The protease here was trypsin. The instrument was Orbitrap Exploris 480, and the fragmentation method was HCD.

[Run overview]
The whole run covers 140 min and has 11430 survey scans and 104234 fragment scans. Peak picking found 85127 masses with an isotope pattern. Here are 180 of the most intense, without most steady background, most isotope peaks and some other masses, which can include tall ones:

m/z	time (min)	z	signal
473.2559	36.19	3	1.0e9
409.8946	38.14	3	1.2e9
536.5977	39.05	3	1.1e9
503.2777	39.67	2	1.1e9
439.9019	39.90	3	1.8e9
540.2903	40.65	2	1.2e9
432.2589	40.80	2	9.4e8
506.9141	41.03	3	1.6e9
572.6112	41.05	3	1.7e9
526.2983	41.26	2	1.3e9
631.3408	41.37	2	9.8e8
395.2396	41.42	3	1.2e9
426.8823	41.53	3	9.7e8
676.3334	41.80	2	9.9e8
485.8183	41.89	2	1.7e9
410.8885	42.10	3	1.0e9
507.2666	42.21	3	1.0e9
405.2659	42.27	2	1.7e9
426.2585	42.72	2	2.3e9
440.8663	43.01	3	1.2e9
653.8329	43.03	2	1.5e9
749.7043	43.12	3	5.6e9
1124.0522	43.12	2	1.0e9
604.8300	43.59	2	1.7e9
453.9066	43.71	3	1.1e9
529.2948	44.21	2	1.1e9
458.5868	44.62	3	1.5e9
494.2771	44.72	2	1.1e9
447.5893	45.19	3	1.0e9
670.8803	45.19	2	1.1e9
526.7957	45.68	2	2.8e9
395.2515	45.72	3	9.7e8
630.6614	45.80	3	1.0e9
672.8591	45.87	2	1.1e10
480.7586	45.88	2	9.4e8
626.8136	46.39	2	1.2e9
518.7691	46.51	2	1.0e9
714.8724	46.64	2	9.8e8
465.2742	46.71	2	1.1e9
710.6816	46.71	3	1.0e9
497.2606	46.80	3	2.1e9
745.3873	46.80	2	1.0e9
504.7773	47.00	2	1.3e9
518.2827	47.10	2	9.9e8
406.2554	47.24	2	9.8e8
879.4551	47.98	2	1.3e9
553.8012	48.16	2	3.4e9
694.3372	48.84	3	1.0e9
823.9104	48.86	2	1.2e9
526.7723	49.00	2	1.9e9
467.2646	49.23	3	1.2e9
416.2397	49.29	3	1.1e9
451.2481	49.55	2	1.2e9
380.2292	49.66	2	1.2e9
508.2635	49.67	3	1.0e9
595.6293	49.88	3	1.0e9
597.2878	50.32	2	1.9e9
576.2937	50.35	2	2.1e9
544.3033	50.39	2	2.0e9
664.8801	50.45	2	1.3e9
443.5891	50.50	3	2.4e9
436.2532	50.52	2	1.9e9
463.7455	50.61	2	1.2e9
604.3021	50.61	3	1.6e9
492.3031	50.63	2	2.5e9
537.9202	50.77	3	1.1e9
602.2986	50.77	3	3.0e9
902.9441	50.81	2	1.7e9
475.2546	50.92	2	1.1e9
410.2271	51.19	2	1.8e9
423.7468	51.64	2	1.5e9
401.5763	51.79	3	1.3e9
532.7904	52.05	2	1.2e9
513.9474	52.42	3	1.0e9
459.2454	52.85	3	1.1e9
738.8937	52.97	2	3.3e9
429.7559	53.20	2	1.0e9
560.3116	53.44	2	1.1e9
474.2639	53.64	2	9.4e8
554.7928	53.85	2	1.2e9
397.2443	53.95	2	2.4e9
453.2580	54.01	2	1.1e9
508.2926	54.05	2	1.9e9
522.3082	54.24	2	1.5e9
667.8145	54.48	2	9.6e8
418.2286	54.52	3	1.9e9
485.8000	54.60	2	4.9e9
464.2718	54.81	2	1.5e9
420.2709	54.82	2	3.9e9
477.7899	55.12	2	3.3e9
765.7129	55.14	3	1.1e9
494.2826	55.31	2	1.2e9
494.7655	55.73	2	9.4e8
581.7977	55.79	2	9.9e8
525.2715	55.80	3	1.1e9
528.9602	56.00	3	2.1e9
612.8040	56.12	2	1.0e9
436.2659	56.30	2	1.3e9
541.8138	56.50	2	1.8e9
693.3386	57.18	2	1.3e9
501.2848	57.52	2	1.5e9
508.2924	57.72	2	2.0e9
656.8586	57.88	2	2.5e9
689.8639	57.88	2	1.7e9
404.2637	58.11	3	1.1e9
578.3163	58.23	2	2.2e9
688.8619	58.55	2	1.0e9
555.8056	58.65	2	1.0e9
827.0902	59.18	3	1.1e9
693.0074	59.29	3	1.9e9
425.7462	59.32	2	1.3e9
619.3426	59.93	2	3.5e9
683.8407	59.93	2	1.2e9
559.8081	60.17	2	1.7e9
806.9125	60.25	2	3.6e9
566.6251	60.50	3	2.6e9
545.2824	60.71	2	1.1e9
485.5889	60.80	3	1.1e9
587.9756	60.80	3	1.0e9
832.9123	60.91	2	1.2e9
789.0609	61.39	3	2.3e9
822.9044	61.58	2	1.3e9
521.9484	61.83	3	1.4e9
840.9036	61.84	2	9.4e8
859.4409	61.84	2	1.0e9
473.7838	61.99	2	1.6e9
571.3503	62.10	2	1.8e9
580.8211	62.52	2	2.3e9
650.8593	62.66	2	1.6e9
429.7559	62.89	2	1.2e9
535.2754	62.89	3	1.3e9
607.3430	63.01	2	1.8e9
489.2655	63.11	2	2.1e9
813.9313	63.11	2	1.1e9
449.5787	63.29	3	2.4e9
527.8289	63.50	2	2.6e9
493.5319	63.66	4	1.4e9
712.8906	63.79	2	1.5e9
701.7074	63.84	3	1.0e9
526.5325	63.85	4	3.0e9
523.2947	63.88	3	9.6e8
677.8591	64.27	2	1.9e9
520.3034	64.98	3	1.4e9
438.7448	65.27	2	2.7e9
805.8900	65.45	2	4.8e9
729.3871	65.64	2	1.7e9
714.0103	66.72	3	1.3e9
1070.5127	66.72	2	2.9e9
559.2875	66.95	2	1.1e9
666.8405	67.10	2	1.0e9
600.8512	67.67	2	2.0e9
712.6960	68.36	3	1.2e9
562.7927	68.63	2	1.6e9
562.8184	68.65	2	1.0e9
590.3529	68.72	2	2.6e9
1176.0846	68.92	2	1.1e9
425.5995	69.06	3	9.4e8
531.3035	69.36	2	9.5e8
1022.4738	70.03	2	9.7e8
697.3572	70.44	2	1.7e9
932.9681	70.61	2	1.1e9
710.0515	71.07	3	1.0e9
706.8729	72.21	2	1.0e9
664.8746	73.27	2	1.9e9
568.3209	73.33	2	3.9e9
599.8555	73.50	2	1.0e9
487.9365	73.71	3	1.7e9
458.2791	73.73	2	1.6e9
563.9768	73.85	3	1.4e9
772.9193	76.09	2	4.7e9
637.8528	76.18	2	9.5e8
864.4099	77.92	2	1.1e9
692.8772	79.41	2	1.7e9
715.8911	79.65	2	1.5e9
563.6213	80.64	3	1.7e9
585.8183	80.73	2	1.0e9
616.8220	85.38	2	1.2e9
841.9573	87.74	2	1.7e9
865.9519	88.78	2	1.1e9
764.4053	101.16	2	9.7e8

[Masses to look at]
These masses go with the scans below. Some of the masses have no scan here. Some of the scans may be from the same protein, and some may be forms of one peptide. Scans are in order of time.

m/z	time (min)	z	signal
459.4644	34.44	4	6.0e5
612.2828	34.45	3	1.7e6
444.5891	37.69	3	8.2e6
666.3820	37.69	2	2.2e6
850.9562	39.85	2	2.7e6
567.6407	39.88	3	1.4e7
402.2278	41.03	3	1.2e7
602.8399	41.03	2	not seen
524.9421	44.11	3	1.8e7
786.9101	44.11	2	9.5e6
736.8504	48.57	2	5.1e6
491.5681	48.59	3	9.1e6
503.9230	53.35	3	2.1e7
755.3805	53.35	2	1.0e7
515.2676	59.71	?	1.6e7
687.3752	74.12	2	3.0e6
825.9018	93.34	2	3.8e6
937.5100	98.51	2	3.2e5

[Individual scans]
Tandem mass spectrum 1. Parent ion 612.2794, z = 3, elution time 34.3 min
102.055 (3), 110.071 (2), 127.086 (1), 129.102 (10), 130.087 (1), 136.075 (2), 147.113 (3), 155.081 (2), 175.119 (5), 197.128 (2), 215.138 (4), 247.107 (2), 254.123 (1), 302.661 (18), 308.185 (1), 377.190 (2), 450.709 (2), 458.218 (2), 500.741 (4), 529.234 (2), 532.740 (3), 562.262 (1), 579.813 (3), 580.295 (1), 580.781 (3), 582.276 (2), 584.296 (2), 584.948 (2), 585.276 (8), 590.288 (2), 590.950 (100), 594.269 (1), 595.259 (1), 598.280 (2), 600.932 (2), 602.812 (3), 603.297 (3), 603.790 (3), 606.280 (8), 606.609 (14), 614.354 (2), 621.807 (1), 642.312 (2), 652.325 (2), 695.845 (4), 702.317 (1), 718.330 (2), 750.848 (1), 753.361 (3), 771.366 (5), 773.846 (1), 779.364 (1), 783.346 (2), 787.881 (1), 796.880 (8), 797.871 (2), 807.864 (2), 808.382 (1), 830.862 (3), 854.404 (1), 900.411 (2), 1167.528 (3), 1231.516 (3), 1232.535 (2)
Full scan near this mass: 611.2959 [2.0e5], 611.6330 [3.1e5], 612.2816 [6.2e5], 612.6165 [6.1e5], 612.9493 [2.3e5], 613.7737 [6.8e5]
Fragment assignments: y1 +R 175.119; y5 2+ 302.661; y9 2+ 532.740; y12 2+ +EIE 718.330; b4 529.234; b5 +I 642.312; b6 +E 771.366; b10 1231.516; b14 2+ 830.862; y6-NH3 702.317; y8-NH3 900.411; y8-NH3 2+ 450.709; y9-CH4SO 2+ 500.741; y13-H2O 2+ 773.846; b2-NH3 254.123; b6-H2O 753.361; b10-CH4SO 1167.528; precursor-CH4SO 3+ 590.950; precursor-H2O 3+ 606.280; precursor-NH3 3+ 606.609; imm. E 102.055
Peptide: NREEIEM(ox)PTDSRGER 90%
Source protein: DEAD-box ATP-dependent RNA helicase RhpA (DWZ95_00665, A0A415NGL8, Bacteroides intestinalis)

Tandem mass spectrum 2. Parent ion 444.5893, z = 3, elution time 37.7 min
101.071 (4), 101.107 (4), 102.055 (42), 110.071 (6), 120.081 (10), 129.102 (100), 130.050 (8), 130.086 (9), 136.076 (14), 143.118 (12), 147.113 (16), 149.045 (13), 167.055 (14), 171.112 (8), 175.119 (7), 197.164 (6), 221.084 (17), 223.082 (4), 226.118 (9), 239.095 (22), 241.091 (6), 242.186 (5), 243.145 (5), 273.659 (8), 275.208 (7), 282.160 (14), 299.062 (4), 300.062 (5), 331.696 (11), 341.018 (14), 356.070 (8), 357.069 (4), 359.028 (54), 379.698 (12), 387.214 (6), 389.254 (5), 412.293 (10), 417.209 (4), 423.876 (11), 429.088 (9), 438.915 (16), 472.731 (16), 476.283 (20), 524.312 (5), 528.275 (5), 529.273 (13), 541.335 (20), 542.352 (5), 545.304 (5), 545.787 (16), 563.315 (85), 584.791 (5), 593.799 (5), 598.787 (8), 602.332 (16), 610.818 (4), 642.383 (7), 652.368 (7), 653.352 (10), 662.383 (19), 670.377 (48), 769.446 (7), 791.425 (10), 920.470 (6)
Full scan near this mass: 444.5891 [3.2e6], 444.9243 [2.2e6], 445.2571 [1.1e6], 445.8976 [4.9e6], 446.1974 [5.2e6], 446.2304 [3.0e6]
Fragment assignments: y1 +K 147.113; y2 +K 275.208; y3 +N 389.254; y4 +S 476.283; y5 +S 563.315; y5 2+ 282.160; y6 +V 662.383; y6 2+ 331.696; y7 +E 791.425; y8 +E 920.470; y10 2+ +GL 545.787; y11 2+ +L 602.332; b2 +KL 242.186; b4 +GL 412.293; b5 +E 541.335; b6 +E 670.377; b7 +V 769.446; y1-H2O 129.102; y1-NH3 130.086; y5-H2O 545.304; y7-H2O 2+ 387.214; b5-NH3 524.312; b6-H2O 652.368; b6-NH3 653.352; a1 101.107; a6 642.383; precursor-NH3 3+ 438.915; internal LG-CO 143.118; internal LG 171.112; internal NK 243.145; internal SSNK 417.209; imm. E 102.055
Peptide: KLGLEEVSSNKK 99%
Source protein: Uncharacterized protein (DWZ95_19075, A0A415N0P3, Bacteroides intestinalis)

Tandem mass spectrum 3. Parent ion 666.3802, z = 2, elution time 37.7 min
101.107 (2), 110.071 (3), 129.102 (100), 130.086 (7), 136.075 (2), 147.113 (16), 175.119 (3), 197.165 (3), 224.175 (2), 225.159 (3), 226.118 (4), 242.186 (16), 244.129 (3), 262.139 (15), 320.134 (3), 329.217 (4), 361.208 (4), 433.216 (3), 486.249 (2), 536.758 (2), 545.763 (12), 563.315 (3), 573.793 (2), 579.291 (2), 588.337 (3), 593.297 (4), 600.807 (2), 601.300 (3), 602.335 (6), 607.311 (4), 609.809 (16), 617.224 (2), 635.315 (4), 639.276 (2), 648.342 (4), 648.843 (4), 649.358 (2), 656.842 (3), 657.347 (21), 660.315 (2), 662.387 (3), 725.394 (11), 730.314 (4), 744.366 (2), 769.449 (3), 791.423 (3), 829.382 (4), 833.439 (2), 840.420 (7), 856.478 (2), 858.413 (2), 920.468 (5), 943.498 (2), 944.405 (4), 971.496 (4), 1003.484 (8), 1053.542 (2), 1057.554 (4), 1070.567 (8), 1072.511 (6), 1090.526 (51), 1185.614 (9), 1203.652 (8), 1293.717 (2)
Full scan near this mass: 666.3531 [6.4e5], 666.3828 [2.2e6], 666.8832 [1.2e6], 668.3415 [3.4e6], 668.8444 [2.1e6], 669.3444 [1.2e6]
The same neutral mass as scan 2, at another charge and at about the same time. Recurring here: scan 2's b2, b7, y1, y5, y6, y7, y8 and y11 2+.
Fragment assignments: y1 +K 147.113; y5 563.315; y6 +V 662.387; y7 +E 791.423; y8 +E 920.468; y11 +LGL 1203.652; y11 2+ 602.335; b2 +KL 242.186; b7 769.449; b8 +S 856.478; b9 +S 943.498; b10 +N 1057.554; y1-H2O 129.102; y1-NH3 130.086; b2-H2O 224.175; b2-NH3 225.159; a1 101.107
Peptide: KLGLEEVSSNKK 99%
Source protein: Uncharacterized protein (DWZ95_19075, A0A415N0P3, Bacteroides intestinalis)
Probable co-eluting peptide: LKSYDHNLVDK [z=2] - y2 262.139; b3 329.217; y3 361.208; y5 588.337; b5 607.311; y6 725.394; b6 744.366; y7 840.420; b7 858.413; b8 971.496; y8 1003.484; b9 1070.567

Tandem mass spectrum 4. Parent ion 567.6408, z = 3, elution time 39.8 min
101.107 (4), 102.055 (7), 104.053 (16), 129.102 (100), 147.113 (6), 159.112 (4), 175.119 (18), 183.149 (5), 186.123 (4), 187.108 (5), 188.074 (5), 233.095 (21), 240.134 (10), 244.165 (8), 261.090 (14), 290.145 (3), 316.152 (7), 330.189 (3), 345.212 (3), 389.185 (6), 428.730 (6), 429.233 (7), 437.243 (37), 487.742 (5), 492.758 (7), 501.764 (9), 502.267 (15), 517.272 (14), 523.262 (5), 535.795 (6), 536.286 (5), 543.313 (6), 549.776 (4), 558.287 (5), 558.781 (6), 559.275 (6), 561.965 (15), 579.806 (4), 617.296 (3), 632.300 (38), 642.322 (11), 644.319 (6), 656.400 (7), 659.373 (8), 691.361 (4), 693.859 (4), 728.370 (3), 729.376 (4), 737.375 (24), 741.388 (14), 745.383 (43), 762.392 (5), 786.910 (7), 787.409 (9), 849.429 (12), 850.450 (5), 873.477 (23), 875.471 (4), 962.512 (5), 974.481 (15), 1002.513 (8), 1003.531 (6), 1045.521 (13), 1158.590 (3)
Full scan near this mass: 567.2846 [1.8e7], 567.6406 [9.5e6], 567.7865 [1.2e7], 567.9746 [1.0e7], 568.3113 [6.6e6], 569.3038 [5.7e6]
Fragment assignments: y1 +K 147.113; y2 +P 244.165; y3 +T 345.212; y6 +GKE 659.373; y6 2+ 330.189; y9 +GEE 974.481; y9 2+ 487.742; y10 +A 1045.521; y10 2+ 523.262; y11 +I 1158.590; y11 2+ 579.806; y12 2+ +E 644.319; y13 2+ +V 693.859; y14 2+ +S 737.375; y15 2+ +V 786.910; b5 543.313; b6 +I 656.400; b14 2+ 729.376; y1-H2O 129.102; y14-H2O 2+ 728.370; a1 101.107; precursor-NH3 3+ 561.965; internal SVE 316.152; internal SVEI 429.233; imm. E 102.055; y15 2+ isotope 787.409
Peptide: KVSVEIAGEEGKETPK 99%
Source protein: DEAD-box ATP-dependent RNA helicase RhpA (DWZ95_00665, A0A415NGL8, Bacteroides intestinalis)
Probable co-eluting peptide: MEKIDNLDR [z=2] - y1 175.119; b2 261.090; y2 290.145; b3 389.185; b4 502.267; y4 517.272; b5 617.296; y5 632.300; y6 745.383; y7 873.477

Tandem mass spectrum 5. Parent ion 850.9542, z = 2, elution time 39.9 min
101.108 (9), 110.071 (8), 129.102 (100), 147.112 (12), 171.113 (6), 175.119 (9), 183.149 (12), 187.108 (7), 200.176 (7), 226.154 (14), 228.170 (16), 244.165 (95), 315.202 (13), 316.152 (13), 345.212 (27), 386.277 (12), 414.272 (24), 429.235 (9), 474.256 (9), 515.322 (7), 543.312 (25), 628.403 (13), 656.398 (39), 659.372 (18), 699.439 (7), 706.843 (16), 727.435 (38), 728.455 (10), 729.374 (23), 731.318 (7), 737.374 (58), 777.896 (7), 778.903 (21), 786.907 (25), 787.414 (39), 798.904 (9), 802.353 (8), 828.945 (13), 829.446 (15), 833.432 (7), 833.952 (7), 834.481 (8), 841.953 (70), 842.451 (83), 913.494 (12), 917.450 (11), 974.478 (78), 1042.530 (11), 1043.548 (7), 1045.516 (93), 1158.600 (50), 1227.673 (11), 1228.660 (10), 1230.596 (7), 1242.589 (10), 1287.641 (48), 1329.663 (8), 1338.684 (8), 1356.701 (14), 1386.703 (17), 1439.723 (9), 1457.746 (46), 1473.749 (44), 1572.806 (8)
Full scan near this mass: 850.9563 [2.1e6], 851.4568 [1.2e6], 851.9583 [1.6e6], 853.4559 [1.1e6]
The same neutral mass as scan 4, at another charge and at about the same time. Recurring here: scan 4's y2, y3, y6, y9, y10, y11, y14 2+ and y15 2+.
Fragment assignments: y1 +K 147.112; y2 +P 244.165; y3 +T 345.212; y4 +E 474.256; y6 +GK 659.372; y8 +EE 917.450; y9 +G 974.478; y10 +A 1045.516; y11 +I 1158.600; y12 +E 1287.641; y13 +V 1386.703; y14 +S 1473.749; y14 2+ 737.374; y15 +V 1572.806; y15 2+ 786.907; b2 +KV 228.170; b3 +S 315.202; b4 +V 414.272; b5 +E 543.312; b6 +I 656.398; b7 +A 727.435; b9 +GE 913.494; b10 +E 1042.530; b13 +GKE 1356.701; b14 +T 1457.746; b14 2+ 729.374; b15 2+ +P 777.896; y1-H2O 129.102; y2-H2O 226.154; b13-H2O 1338.684; b14-H2O 1439.723; a1 101.108; a2 200.176; a4 386.277; a5 515.322; a6 628.403; a7 699.439; precursor-H2O 2+ 841.953; precursor-NH3 2+ 842.451; internal VS 187.108; internal SVE 316.152; internal SVEI 429.235; y15 2+ isotope 787.414
Peptide: KVSVEIAGEEGKETPK 99%
Source protein: DEAD-box ATP-dependent RNA helicase RhpA (DWZ95_00665, A0A415NGL8, Bacteroides intestinalis)

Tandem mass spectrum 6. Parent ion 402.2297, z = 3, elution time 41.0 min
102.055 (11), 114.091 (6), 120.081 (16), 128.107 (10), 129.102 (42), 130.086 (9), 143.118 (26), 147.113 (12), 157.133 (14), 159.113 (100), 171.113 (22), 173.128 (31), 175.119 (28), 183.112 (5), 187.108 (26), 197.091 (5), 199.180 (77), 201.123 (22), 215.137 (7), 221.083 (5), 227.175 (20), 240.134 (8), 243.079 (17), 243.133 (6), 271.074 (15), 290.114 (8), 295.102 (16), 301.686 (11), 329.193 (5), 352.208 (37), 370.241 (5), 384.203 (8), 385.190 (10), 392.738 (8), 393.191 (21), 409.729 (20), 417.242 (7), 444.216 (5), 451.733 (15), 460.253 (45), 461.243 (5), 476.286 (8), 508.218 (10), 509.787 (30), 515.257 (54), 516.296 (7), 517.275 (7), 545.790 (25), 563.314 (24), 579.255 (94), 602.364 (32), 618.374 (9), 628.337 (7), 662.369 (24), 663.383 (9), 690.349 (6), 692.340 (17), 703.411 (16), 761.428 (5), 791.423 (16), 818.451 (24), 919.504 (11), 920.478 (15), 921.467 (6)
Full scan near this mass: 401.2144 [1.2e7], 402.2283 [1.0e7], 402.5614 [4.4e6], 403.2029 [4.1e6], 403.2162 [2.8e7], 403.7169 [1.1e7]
Fragment assignments: y1 +K 147.113; y4 +SNK 476.286; y5 +S 563.314; y7 +EV 791.423; y8 +E 920.478; y9 2+ +L 517.275; y10 2+ +G 545.790; b2 +LG 171.113; y1-H2O 129.102; y1-NH3 130.086; y8-H2O 2+ 451.733; a2 143.118; imm. E 102.055
Peptide: LGLEEVSSNKK as its M+1 isotope 90%
Source protein: Uncharacterized protein (DWZ95_19075, A0A415N0P3, Bacteroides intestinalis)

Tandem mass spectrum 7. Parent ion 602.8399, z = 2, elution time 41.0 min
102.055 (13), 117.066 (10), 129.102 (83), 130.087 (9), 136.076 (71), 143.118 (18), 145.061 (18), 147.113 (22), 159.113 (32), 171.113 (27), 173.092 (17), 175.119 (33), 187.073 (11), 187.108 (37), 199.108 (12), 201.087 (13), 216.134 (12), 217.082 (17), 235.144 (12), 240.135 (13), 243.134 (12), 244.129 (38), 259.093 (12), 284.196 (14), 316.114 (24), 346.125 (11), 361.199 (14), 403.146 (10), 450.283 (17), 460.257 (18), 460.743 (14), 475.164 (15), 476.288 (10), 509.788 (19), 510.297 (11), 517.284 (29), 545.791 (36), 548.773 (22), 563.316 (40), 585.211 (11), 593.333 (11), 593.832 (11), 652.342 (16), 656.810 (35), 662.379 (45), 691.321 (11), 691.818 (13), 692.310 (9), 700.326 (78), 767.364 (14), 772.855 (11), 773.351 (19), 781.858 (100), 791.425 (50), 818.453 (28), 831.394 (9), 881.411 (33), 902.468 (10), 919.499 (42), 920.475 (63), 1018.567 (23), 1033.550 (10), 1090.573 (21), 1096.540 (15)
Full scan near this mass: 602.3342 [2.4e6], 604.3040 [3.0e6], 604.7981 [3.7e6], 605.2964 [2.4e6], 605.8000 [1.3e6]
Fragment assignments: y1 +K 147.113; y4 +SNK 476.288; y5 +S 563.316; y6 +V 662.379; y7 +E 791.425; y8 +E 920.475; y8 2+ 460.743; y9 +L 1033.550; y9 2+ 517.284; y10 +G 1090.573; y10 2+ 545.791; b2 +LG 171.113; b3 +L 284.196; y1-H2O 129.102; y1-NH3 130.087; y8-H2O 902.468; a2 143.118; precursor-H2O 2+ 593.333; imm. E 102.055; precursor-H2O 2+ isotope 593.832
Peptide: LGLEEVSSNKK as its M+1 isotope 90%
Source protein: Uncharacterized protein (DWZ95_19075, A0A415N0P3, Bacteroides intestinalis)

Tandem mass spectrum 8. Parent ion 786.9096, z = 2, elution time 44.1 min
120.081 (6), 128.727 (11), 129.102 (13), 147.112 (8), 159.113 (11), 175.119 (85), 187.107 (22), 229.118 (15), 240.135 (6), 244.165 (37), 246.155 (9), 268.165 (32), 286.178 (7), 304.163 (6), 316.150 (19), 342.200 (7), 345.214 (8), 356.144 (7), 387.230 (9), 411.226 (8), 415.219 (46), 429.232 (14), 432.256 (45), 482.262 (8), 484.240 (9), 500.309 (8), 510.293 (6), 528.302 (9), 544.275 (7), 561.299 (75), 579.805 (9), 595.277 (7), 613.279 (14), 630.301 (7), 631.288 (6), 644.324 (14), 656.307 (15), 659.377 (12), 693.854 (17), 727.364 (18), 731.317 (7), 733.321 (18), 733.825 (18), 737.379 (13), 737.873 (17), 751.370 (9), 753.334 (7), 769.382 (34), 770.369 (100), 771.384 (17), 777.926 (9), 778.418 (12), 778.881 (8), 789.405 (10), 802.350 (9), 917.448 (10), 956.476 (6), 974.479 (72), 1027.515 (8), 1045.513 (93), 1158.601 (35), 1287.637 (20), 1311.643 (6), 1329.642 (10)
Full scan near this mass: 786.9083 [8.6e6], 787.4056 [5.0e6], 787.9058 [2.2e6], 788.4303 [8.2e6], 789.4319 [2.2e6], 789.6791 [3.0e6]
Against scan 5, this peptide measures about 128.09 Da lighter. Recurring here: that scan's y3, y6, y8, y9, y10, y11, y12 and y14 2+. Moved by the same mass: scan 5's b3 to 187.107 (b2 here), b4 to 286.178 (b3 here), b5 to 415.219 (b4 here), b6 to 528.302 (b5 here), b14 to 1329.642 (b13 here).
Fragment assignments: y1 +K 147.112; y2 +P 244.165; y3 +T 345.214; y6 +GKE 659.377; y8 +EE 917.448; y9 +G 974.479; y10 +A 1045.513; y11 +I 1158.601; y11 2+ 579.805; y12 +E 1287.637; y12 2+ 644.324; y13 2+ +V 693.854; y14 2+ +S 737.379; b2 +VS 187.107; b3 +V 286.178; b4 +E 415.219; b5 +I 528.302; b13 1329.642; y1-H2O 129.102; y7-NH3 771.384; y9-H2O 956.476; y10-H2O 1027.515; b3-H2O 268.165; b5-H2O 510.293; b13-H2O 1311.643; a2 159.113; a5 500.309; internal VE 229.118; internal SVE 316.150; internal VEI 342.200; internal SVEI 429.232
Peptide: VSVEIAGEEGKETPK 99%
Source protein: DEAD-box ATP-dependent RNA helicase RhpA (DWZ95_00665, A0A415NGL8, Bacteroides intestinalis)

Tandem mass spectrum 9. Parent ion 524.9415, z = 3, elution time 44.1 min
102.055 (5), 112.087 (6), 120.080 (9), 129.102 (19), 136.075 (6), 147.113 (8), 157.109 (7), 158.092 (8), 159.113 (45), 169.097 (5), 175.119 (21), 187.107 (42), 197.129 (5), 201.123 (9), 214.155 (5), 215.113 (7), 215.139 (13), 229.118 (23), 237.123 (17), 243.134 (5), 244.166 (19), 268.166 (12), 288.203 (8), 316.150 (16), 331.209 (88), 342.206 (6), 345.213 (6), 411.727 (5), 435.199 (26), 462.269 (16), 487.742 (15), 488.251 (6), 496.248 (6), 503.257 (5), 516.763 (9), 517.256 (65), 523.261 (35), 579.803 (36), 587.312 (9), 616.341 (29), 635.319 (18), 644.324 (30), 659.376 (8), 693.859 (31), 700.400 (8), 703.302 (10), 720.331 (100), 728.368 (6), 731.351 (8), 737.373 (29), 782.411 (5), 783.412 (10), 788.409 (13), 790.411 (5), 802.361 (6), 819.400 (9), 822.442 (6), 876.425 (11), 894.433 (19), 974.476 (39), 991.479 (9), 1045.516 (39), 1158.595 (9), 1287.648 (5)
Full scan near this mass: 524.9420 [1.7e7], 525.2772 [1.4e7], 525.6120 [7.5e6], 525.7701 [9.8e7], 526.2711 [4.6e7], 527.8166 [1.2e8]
The same neutral mass as scan 8, in a different charge state and at about the same time. Recurring here: scan 8's y9, y10, y11, y11 2+, y12, y12 2+, y13 2+ and y14 2+.
Fragment assignments: y1 +K 147.113; y2 +P 244.166; y3 +T 345.213; y6 +GKE 659.376; y7 +E 788.409; y9 +GE 974.476; y9 2+ 487.742; y10 +A 1045.516; y10 2+ 523.261; y11 +I 1158.595; y11 2+ 579.803; y12 +E 1287.648; y12 2+ 644.324; y13 2+ +V 693.859; y14 2+ +S 737.373; b2 +VS 187.107; y1-H2O 129.102; y4-NH3 2+ 229.118; y12-H2O 2+ 635.319; y14-H2O 2+ 728.368; b2-H2O 169.097; b3-H2O 268.166; a2 159.113; internal EI-CO 215.139; internal EI 243.134; internal SVE 316.150; imm. E 102.055
Peptide: VSVEIAGEEGKETPK 99%
Source protein: DEAD-box ATP-dependent RNA helicase RhpA (DWZ95_00665, A0A415NGL8, Bacteroides intestinalis)
Probable co-eluting peptide: RYDLGDVGR [z=2] - y1 175.119; y3 331.209; b3 435.199; y5 503.257; y6 616.341; b6 720.331; b7 819.400; b8 876.425; y8 894.433

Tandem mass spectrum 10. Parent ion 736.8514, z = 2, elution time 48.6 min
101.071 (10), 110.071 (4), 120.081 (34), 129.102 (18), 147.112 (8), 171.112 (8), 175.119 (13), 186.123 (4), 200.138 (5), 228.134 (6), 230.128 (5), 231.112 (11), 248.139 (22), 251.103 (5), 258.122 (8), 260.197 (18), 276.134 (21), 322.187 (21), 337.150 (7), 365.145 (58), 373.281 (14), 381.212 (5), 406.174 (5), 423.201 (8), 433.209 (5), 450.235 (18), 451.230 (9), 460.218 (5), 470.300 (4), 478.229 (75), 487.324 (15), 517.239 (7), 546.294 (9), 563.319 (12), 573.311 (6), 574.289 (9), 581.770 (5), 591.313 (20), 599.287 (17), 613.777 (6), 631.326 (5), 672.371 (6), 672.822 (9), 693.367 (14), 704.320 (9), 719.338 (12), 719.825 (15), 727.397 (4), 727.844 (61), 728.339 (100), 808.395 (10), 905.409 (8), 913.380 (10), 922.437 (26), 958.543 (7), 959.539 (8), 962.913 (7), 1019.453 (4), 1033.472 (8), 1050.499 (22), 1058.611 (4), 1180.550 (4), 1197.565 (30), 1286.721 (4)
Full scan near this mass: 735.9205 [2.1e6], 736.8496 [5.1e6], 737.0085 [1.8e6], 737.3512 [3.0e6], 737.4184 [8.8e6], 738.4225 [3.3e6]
Fragment assignments: y1 +R 175.119; y2 +F 322.187; y3 +E 451.230; y5 +NK 693.367; y6 +D 808.395; y7 +N 922.437; y8 +Q 1050.499; y9 +F 1197.565; y9 2+ 599.287; y10 2+ +F 672.822; b2 +QF 276.134; b3 +F 423.201; y7-NH3 905.409; y8-NH3 1033.472; y8-NH3 2+ 517.239; b2-H2O 258.122; b3-NH3 406.174; a1 101.071; a2 248.139; precursor-H2O 2+ 727.844; precursor-NH3 2+ 728.339; imm. F 120.081
Peptide: QFFQNDNKEFR 99%
Source protein: DEAD-box ATP-dependent RNA helicase RhpA (DWZ95_00665, A0A415NGL8, Bacteroides intestinalis)

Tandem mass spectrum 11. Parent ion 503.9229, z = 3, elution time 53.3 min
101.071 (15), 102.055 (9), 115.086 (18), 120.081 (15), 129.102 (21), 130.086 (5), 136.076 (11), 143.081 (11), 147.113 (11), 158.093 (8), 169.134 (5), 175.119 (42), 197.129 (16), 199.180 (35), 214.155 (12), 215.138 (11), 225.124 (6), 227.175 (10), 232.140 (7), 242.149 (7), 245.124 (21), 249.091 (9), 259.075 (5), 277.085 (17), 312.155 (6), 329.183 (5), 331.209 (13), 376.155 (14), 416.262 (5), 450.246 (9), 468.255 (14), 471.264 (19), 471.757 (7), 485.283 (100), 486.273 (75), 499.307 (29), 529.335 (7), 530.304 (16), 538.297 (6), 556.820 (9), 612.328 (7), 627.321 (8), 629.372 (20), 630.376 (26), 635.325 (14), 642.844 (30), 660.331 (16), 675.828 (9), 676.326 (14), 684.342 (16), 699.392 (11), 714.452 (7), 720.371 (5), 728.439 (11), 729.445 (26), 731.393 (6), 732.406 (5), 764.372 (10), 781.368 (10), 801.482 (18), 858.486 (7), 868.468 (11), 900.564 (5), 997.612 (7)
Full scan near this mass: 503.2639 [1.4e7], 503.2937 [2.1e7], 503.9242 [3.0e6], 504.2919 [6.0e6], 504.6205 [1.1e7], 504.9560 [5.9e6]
Fragment assignments: y1 +R 175.119; y4 +SYL 538.297; y10 2+ 627.321; y11 2+ +N 684.342; b2 +AA 143.081; y1-NH3 158.093; y11-NH3 2+ 675.828; a2 115.086; imm. E 102.055; imm. Y 136.076; y11-NH3 2+ isotope 676.326
Peptide: AANTDEELKSYLR 90%
Source protein: pyridoxal kinase (DWX27_07345, A0A412PB04, Bacteroides intestinalis)
Probable co-eluting peptide: M(ox)EVVNALGR [z=2] - y2 232.140; b2 277.085; b3 376.155; y4 416.262; y5 530.304; y6 629.372; y7 728.439

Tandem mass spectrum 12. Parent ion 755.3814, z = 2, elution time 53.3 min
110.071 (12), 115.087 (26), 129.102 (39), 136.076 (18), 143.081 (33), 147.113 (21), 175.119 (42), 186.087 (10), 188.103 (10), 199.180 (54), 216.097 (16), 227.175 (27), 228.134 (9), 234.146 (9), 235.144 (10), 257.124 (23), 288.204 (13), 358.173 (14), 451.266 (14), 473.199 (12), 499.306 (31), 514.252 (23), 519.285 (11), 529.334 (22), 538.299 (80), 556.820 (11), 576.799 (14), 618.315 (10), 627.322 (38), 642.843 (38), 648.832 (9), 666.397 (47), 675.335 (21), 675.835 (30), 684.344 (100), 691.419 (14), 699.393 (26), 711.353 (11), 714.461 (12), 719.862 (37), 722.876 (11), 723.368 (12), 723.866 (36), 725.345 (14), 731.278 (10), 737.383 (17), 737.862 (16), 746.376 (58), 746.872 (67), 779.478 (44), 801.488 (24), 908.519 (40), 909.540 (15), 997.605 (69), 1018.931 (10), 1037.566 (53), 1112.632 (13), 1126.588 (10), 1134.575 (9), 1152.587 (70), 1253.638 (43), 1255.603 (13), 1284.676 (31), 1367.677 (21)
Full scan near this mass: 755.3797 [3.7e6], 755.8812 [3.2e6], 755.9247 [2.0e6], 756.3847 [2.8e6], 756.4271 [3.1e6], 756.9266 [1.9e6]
The same neutral mass as scan 11, at another charge and at about the same time. Recurring here: that scan's b2, y1, y4, y10 2+ and y11 2+.
Fragment assignments: y1 +R 175.119; y2 +L 288.204; y3 +Y 451.266; y4 +S 538.299; y5 +K 666.397; y6 +L 779.478; y7 +E 908.519; y8 +E 1037.566; y8 2+ 519.285; y9 +D 1152.587; y9 2+ 576.799; y10 +T 1253.638; y10 2+ 627.322; y11 +N 1367.677; y11 2+ 684.344; y12 2+ +A 719.862; b2 +AA 143.081; b3 +N 257.124; b4 +T 358.173; b5 +D 473.199; b7 +EE 731.278; y9-H2O 1134.575; y10-H2O 2+ 618.315; y11-H2O 2+ 675.335; y11-NH3 2+ 675.835; y12-NH3 2+ 711.353; a2 115.087; precursor-H2O 2+ 746.376; precursor-NH3 2+ 746.872; internal AN 186.087; internal NT-CO 188.103; internal NT 216.097; imm. Y 136.076
Peptide: AANTDEELKSYLR 99%
Source protein: pyridoxal kinase (DWX27_07345, A0A412PB04, Bacteroides intestinalis)
Probable co-eluting peptide: ILGDDPVSGKPVSVK [z=2] - y1 147.113; b2 227.175; b5 514.252; y5 529.334; y8 801.488; y10 997.605; y11 1112.632; y13 1284.676

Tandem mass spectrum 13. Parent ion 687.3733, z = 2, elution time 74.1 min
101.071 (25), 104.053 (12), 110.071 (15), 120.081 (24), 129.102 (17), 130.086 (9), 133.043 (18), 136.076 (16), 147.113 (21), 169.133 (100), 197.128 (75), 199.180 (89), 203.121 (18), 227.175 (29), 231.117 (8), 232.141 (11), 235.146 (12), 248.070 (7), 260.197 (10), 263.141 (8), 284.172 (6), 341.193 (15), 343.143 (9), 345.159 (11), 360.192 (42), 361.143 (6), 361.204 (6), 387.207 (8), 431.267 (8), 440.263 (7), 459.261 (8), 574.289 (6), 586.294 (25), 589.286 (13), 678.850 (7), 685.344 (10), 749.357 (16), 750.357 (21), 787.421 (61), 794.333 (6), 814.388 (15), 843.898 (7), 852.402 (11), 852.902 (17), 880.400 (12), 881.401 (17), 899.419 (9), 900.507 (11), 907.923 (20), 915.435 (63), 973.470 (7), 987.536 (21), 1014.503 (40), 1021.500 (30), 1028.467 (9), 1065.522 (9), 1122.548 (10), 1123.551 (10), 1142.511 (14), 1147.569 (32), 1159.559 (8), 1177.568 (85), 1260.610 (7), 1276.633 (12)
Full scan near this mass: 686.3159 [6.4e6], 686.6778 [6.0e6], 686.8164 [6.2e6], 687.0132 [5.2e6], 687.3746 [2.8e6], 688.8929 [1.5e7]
Fragment assignments: y1 +K 147.113; y7 787.421; y8 +L 900.507; y9 +S 987.536; y10 +C(cam) 1147.569; y10 2+ 574.289; b2 +LL 227.175; b3 +C(cam) 387.207; y1-H2O 129.102; y1-NH3 130.086; a2 199.180; imm. C(cam) 133.043
Peptide: LLC(cam)SLPDSELVK 90%
Source protein: Uncharacterized protein (DWZ95_19075, A0A415N0P3, Bacteroides intestinalis)
Probable co-eluting peptide: MVNFMYPAADGR [z=2] - b2 231.117; y2 232.141; b3 345.159; y6 586.294; y7 749.357; y8 880.400

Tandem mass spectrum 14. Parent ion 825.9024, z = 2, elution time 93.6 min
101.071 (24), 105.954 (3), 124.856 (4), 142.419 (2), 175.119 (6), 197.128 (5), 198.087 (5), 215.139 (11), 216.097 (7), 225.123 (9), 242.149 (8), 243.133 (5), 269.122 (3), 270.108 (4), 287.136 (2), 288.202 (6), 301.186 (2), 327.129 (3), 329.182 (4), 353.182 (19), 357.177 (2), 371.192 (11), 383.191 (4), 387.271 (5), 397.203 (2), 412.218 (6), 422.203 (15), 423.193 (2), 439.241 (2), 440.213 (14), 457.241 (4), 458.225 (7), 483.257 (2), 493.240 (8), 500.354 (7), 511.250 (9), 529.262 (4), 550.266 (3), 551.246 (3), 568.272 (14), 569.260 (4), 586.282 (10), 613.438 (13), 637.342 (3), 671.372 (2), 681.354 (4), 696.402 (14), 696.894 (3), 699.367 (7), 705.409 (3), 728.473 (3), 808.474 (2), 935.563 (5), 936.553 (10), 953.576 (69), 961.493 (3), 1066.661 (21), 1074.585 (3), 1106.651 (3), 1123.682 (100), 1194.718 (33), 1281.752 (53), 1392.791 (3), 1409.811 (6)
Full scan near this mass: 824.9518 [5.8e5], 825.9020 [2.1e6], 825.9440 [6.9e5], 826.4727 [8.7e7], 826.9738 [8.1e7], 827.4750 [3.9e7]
Fragment assignments: y1 +R 175.119; y8 961.493; y9 +L 1074.585; imm. Q 101.071
Peptide: ADENFLQEIVTTDR 60%; YYIAGSYRRDGSSR 15%
More than one peptide fits the precursor and some of the fragments.
Source protein: Uncharacterized protein (DWZ95_19075, A0A415N0P3, Bacteroides intestinalis), if the peptide is right
Probable co-eluting peptide: ELQSAGIQPDILVLR [z=2] - b2 243.133; y2 288.202; b3 371.192; y3 387.271; b4 458.225; y4 500.354; b5 529.262; b6 586.282; y5 613.438; b7 699.367; y8 953.576; y9 1066.661; y10 1123.682; y11 1194.718; y12 1281.752; y13 1409.811

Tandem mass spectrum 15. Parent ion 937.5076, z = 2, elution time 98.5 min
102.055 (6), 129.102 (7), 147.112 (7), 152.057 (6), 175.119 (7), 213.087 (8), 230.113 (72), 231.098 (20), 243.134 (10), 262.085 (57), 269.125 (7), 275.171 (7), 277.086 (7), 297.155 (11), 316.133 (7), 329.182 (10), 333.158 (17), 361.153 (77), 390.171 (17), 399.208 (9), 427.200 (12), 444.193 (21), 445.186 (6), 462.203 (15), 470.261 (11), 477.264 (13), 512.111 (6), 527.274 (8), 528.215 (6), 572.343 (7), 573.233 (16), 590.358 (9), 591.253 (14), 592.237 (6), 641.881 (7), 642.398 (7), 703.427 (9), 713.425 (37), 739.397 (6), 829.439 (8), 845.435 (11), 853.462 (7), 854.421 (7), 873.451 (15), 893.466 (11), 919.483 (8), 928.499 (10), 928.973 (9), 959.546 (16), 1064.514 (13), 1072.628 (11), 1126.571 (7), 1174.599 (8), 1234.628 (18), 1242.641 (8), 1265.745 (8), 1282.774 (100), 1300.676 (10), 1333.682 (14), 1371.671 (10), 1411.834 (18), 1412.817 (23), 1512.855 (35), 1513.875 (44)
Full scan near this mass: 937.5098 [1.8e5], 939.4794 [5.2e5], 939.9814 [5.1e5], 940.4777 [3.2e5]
Fragment assignments: y1 +K 147.112; y5 477.264; y6 +L 590.358; y7 +L 703.427; y10 +NAA 959.546; y11 +I 1072.628; y13 +PI 1282.774; y13 2+ 641.881; y14 +E 1411.834; y15 +T 1512.855; b2 +M(ox)N 262.085; b3 +V 361.153; b4 +T 462.203; b5 +E 591.253; y1-H2O 129.102; y6-H2O 572.343; y13-NH3 1265.745; b3-CH4SO 297.155; b4-H2O 444.193; b5-H2O 573.233; a3 333.158; precursor-NH3 2+ 928.499; internal TE-H2O 213.087; internal GTA 230.113; internal TE 231.098; imm. E 102.055
Peptide: M(ox)NVTEPIINAALLGTATK as its M+1 isotope 99%
Source protein: Uncharacterized protein (DWZ95_19075, A0A415N0P3, Bacteroides intestinalis)

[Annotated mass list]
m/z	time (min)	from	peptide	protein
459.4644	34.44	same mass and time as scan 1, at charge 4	NREEIEM(ox)PTDSRGER	DEAD-box ATP-dependent RNA helicase RhpA (A0A415NGL8)
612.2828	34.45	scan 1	NREEIEM(ox)PTDSRGER	DEAD-box ATP-dependent RNA helicase RhpA (A0A415NGL8)
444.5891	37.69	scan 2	KLGLEEVSSNKK	Uncharacterized protein (A0A415N0P3)
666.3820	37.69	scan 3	KLGLEEVSSNKK	Uncharacterized protein (A0A415N0P3)
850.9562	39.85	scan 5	KVSVEIAGEEGKETPK	DEAD-box ATP-dependent RNA helicase RhpA (A0A415NGL8)
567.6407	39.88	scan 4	KVSVEIAGEEGKETPK	DEAD-box ATP-dependent RNA helicase RhpA (A0A415NGL8)
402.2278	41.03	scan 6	LGLEEVSSNKK as its M+1 isotope	Uncharacterized protein (A0A415N0P3)
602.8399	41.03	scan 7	LGLEEVSSNKK as its M+1 isotope	Uncharacterized protein (A0A415N0P3)
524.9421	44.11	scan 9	VSVEIAGEEGKETPK	DEAD-box ATP-dependent RNA helicase RhpA (A0A415NGL8)
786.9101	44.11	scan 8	VSVEIAGEEGKETPK	DEAD-box ATP-dependent RNA helicase RhpA (A0A415NGL8)
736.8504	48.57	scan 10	QFFQNDNKEFR	DEAD-box ATP-dependent RNA helicase RhpA (A0A415NGL8)
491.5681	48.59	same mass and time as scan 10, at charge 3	QFFQNDNKEFR	DEAD-box ATP-dependent RNA helicase RhpA (A0A415NGL8)
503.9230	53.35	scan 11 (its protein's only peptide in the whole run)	AANTDEELKSYLR	pyridoxal kinase (A0A412PB04) (rests on one peptide)
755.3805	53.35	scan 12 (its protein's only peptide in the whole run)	AANTDEELKSYLR	pyridoxal kinase (A0A412PB04) (rests on one peptide)
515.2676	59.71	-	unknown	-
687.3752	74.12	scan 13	LLC(cam)SLPDSELVK	Uncharacterized protein (A0A415N0P3)
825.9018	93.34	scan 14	ADENFLQEIVTTDR (uncertain)	Uncharacterized protein (A0A415N0P3), if the peptide is right
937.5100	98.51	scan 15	M(ox)NVTEPIINAALLGTATK as its M+1 isotope	Uncharacterized protein (A0A415N0P3)

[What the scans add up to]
- Scans 1, 4, 5, 8, 9 and 10: 4 peptides of DEAD-box ATP-dependent RNA helicase RhpA (DWZ95_00665, A0A415NGL8, Bacteroides intestinalis). These scans cover residues 435-449, 539-554 and 630-640 of its 659 residues.
- Scans 2, 3, 6, 7, 13 and 15: 4 peptides of Uncharacterized protein (DWZ95_19075, A0A415N0P3, Bacteroides intestinalis). These scans cover residues 1-18, 250-261 and 292-303 of its 492 residues. Scan 14 may belong here too.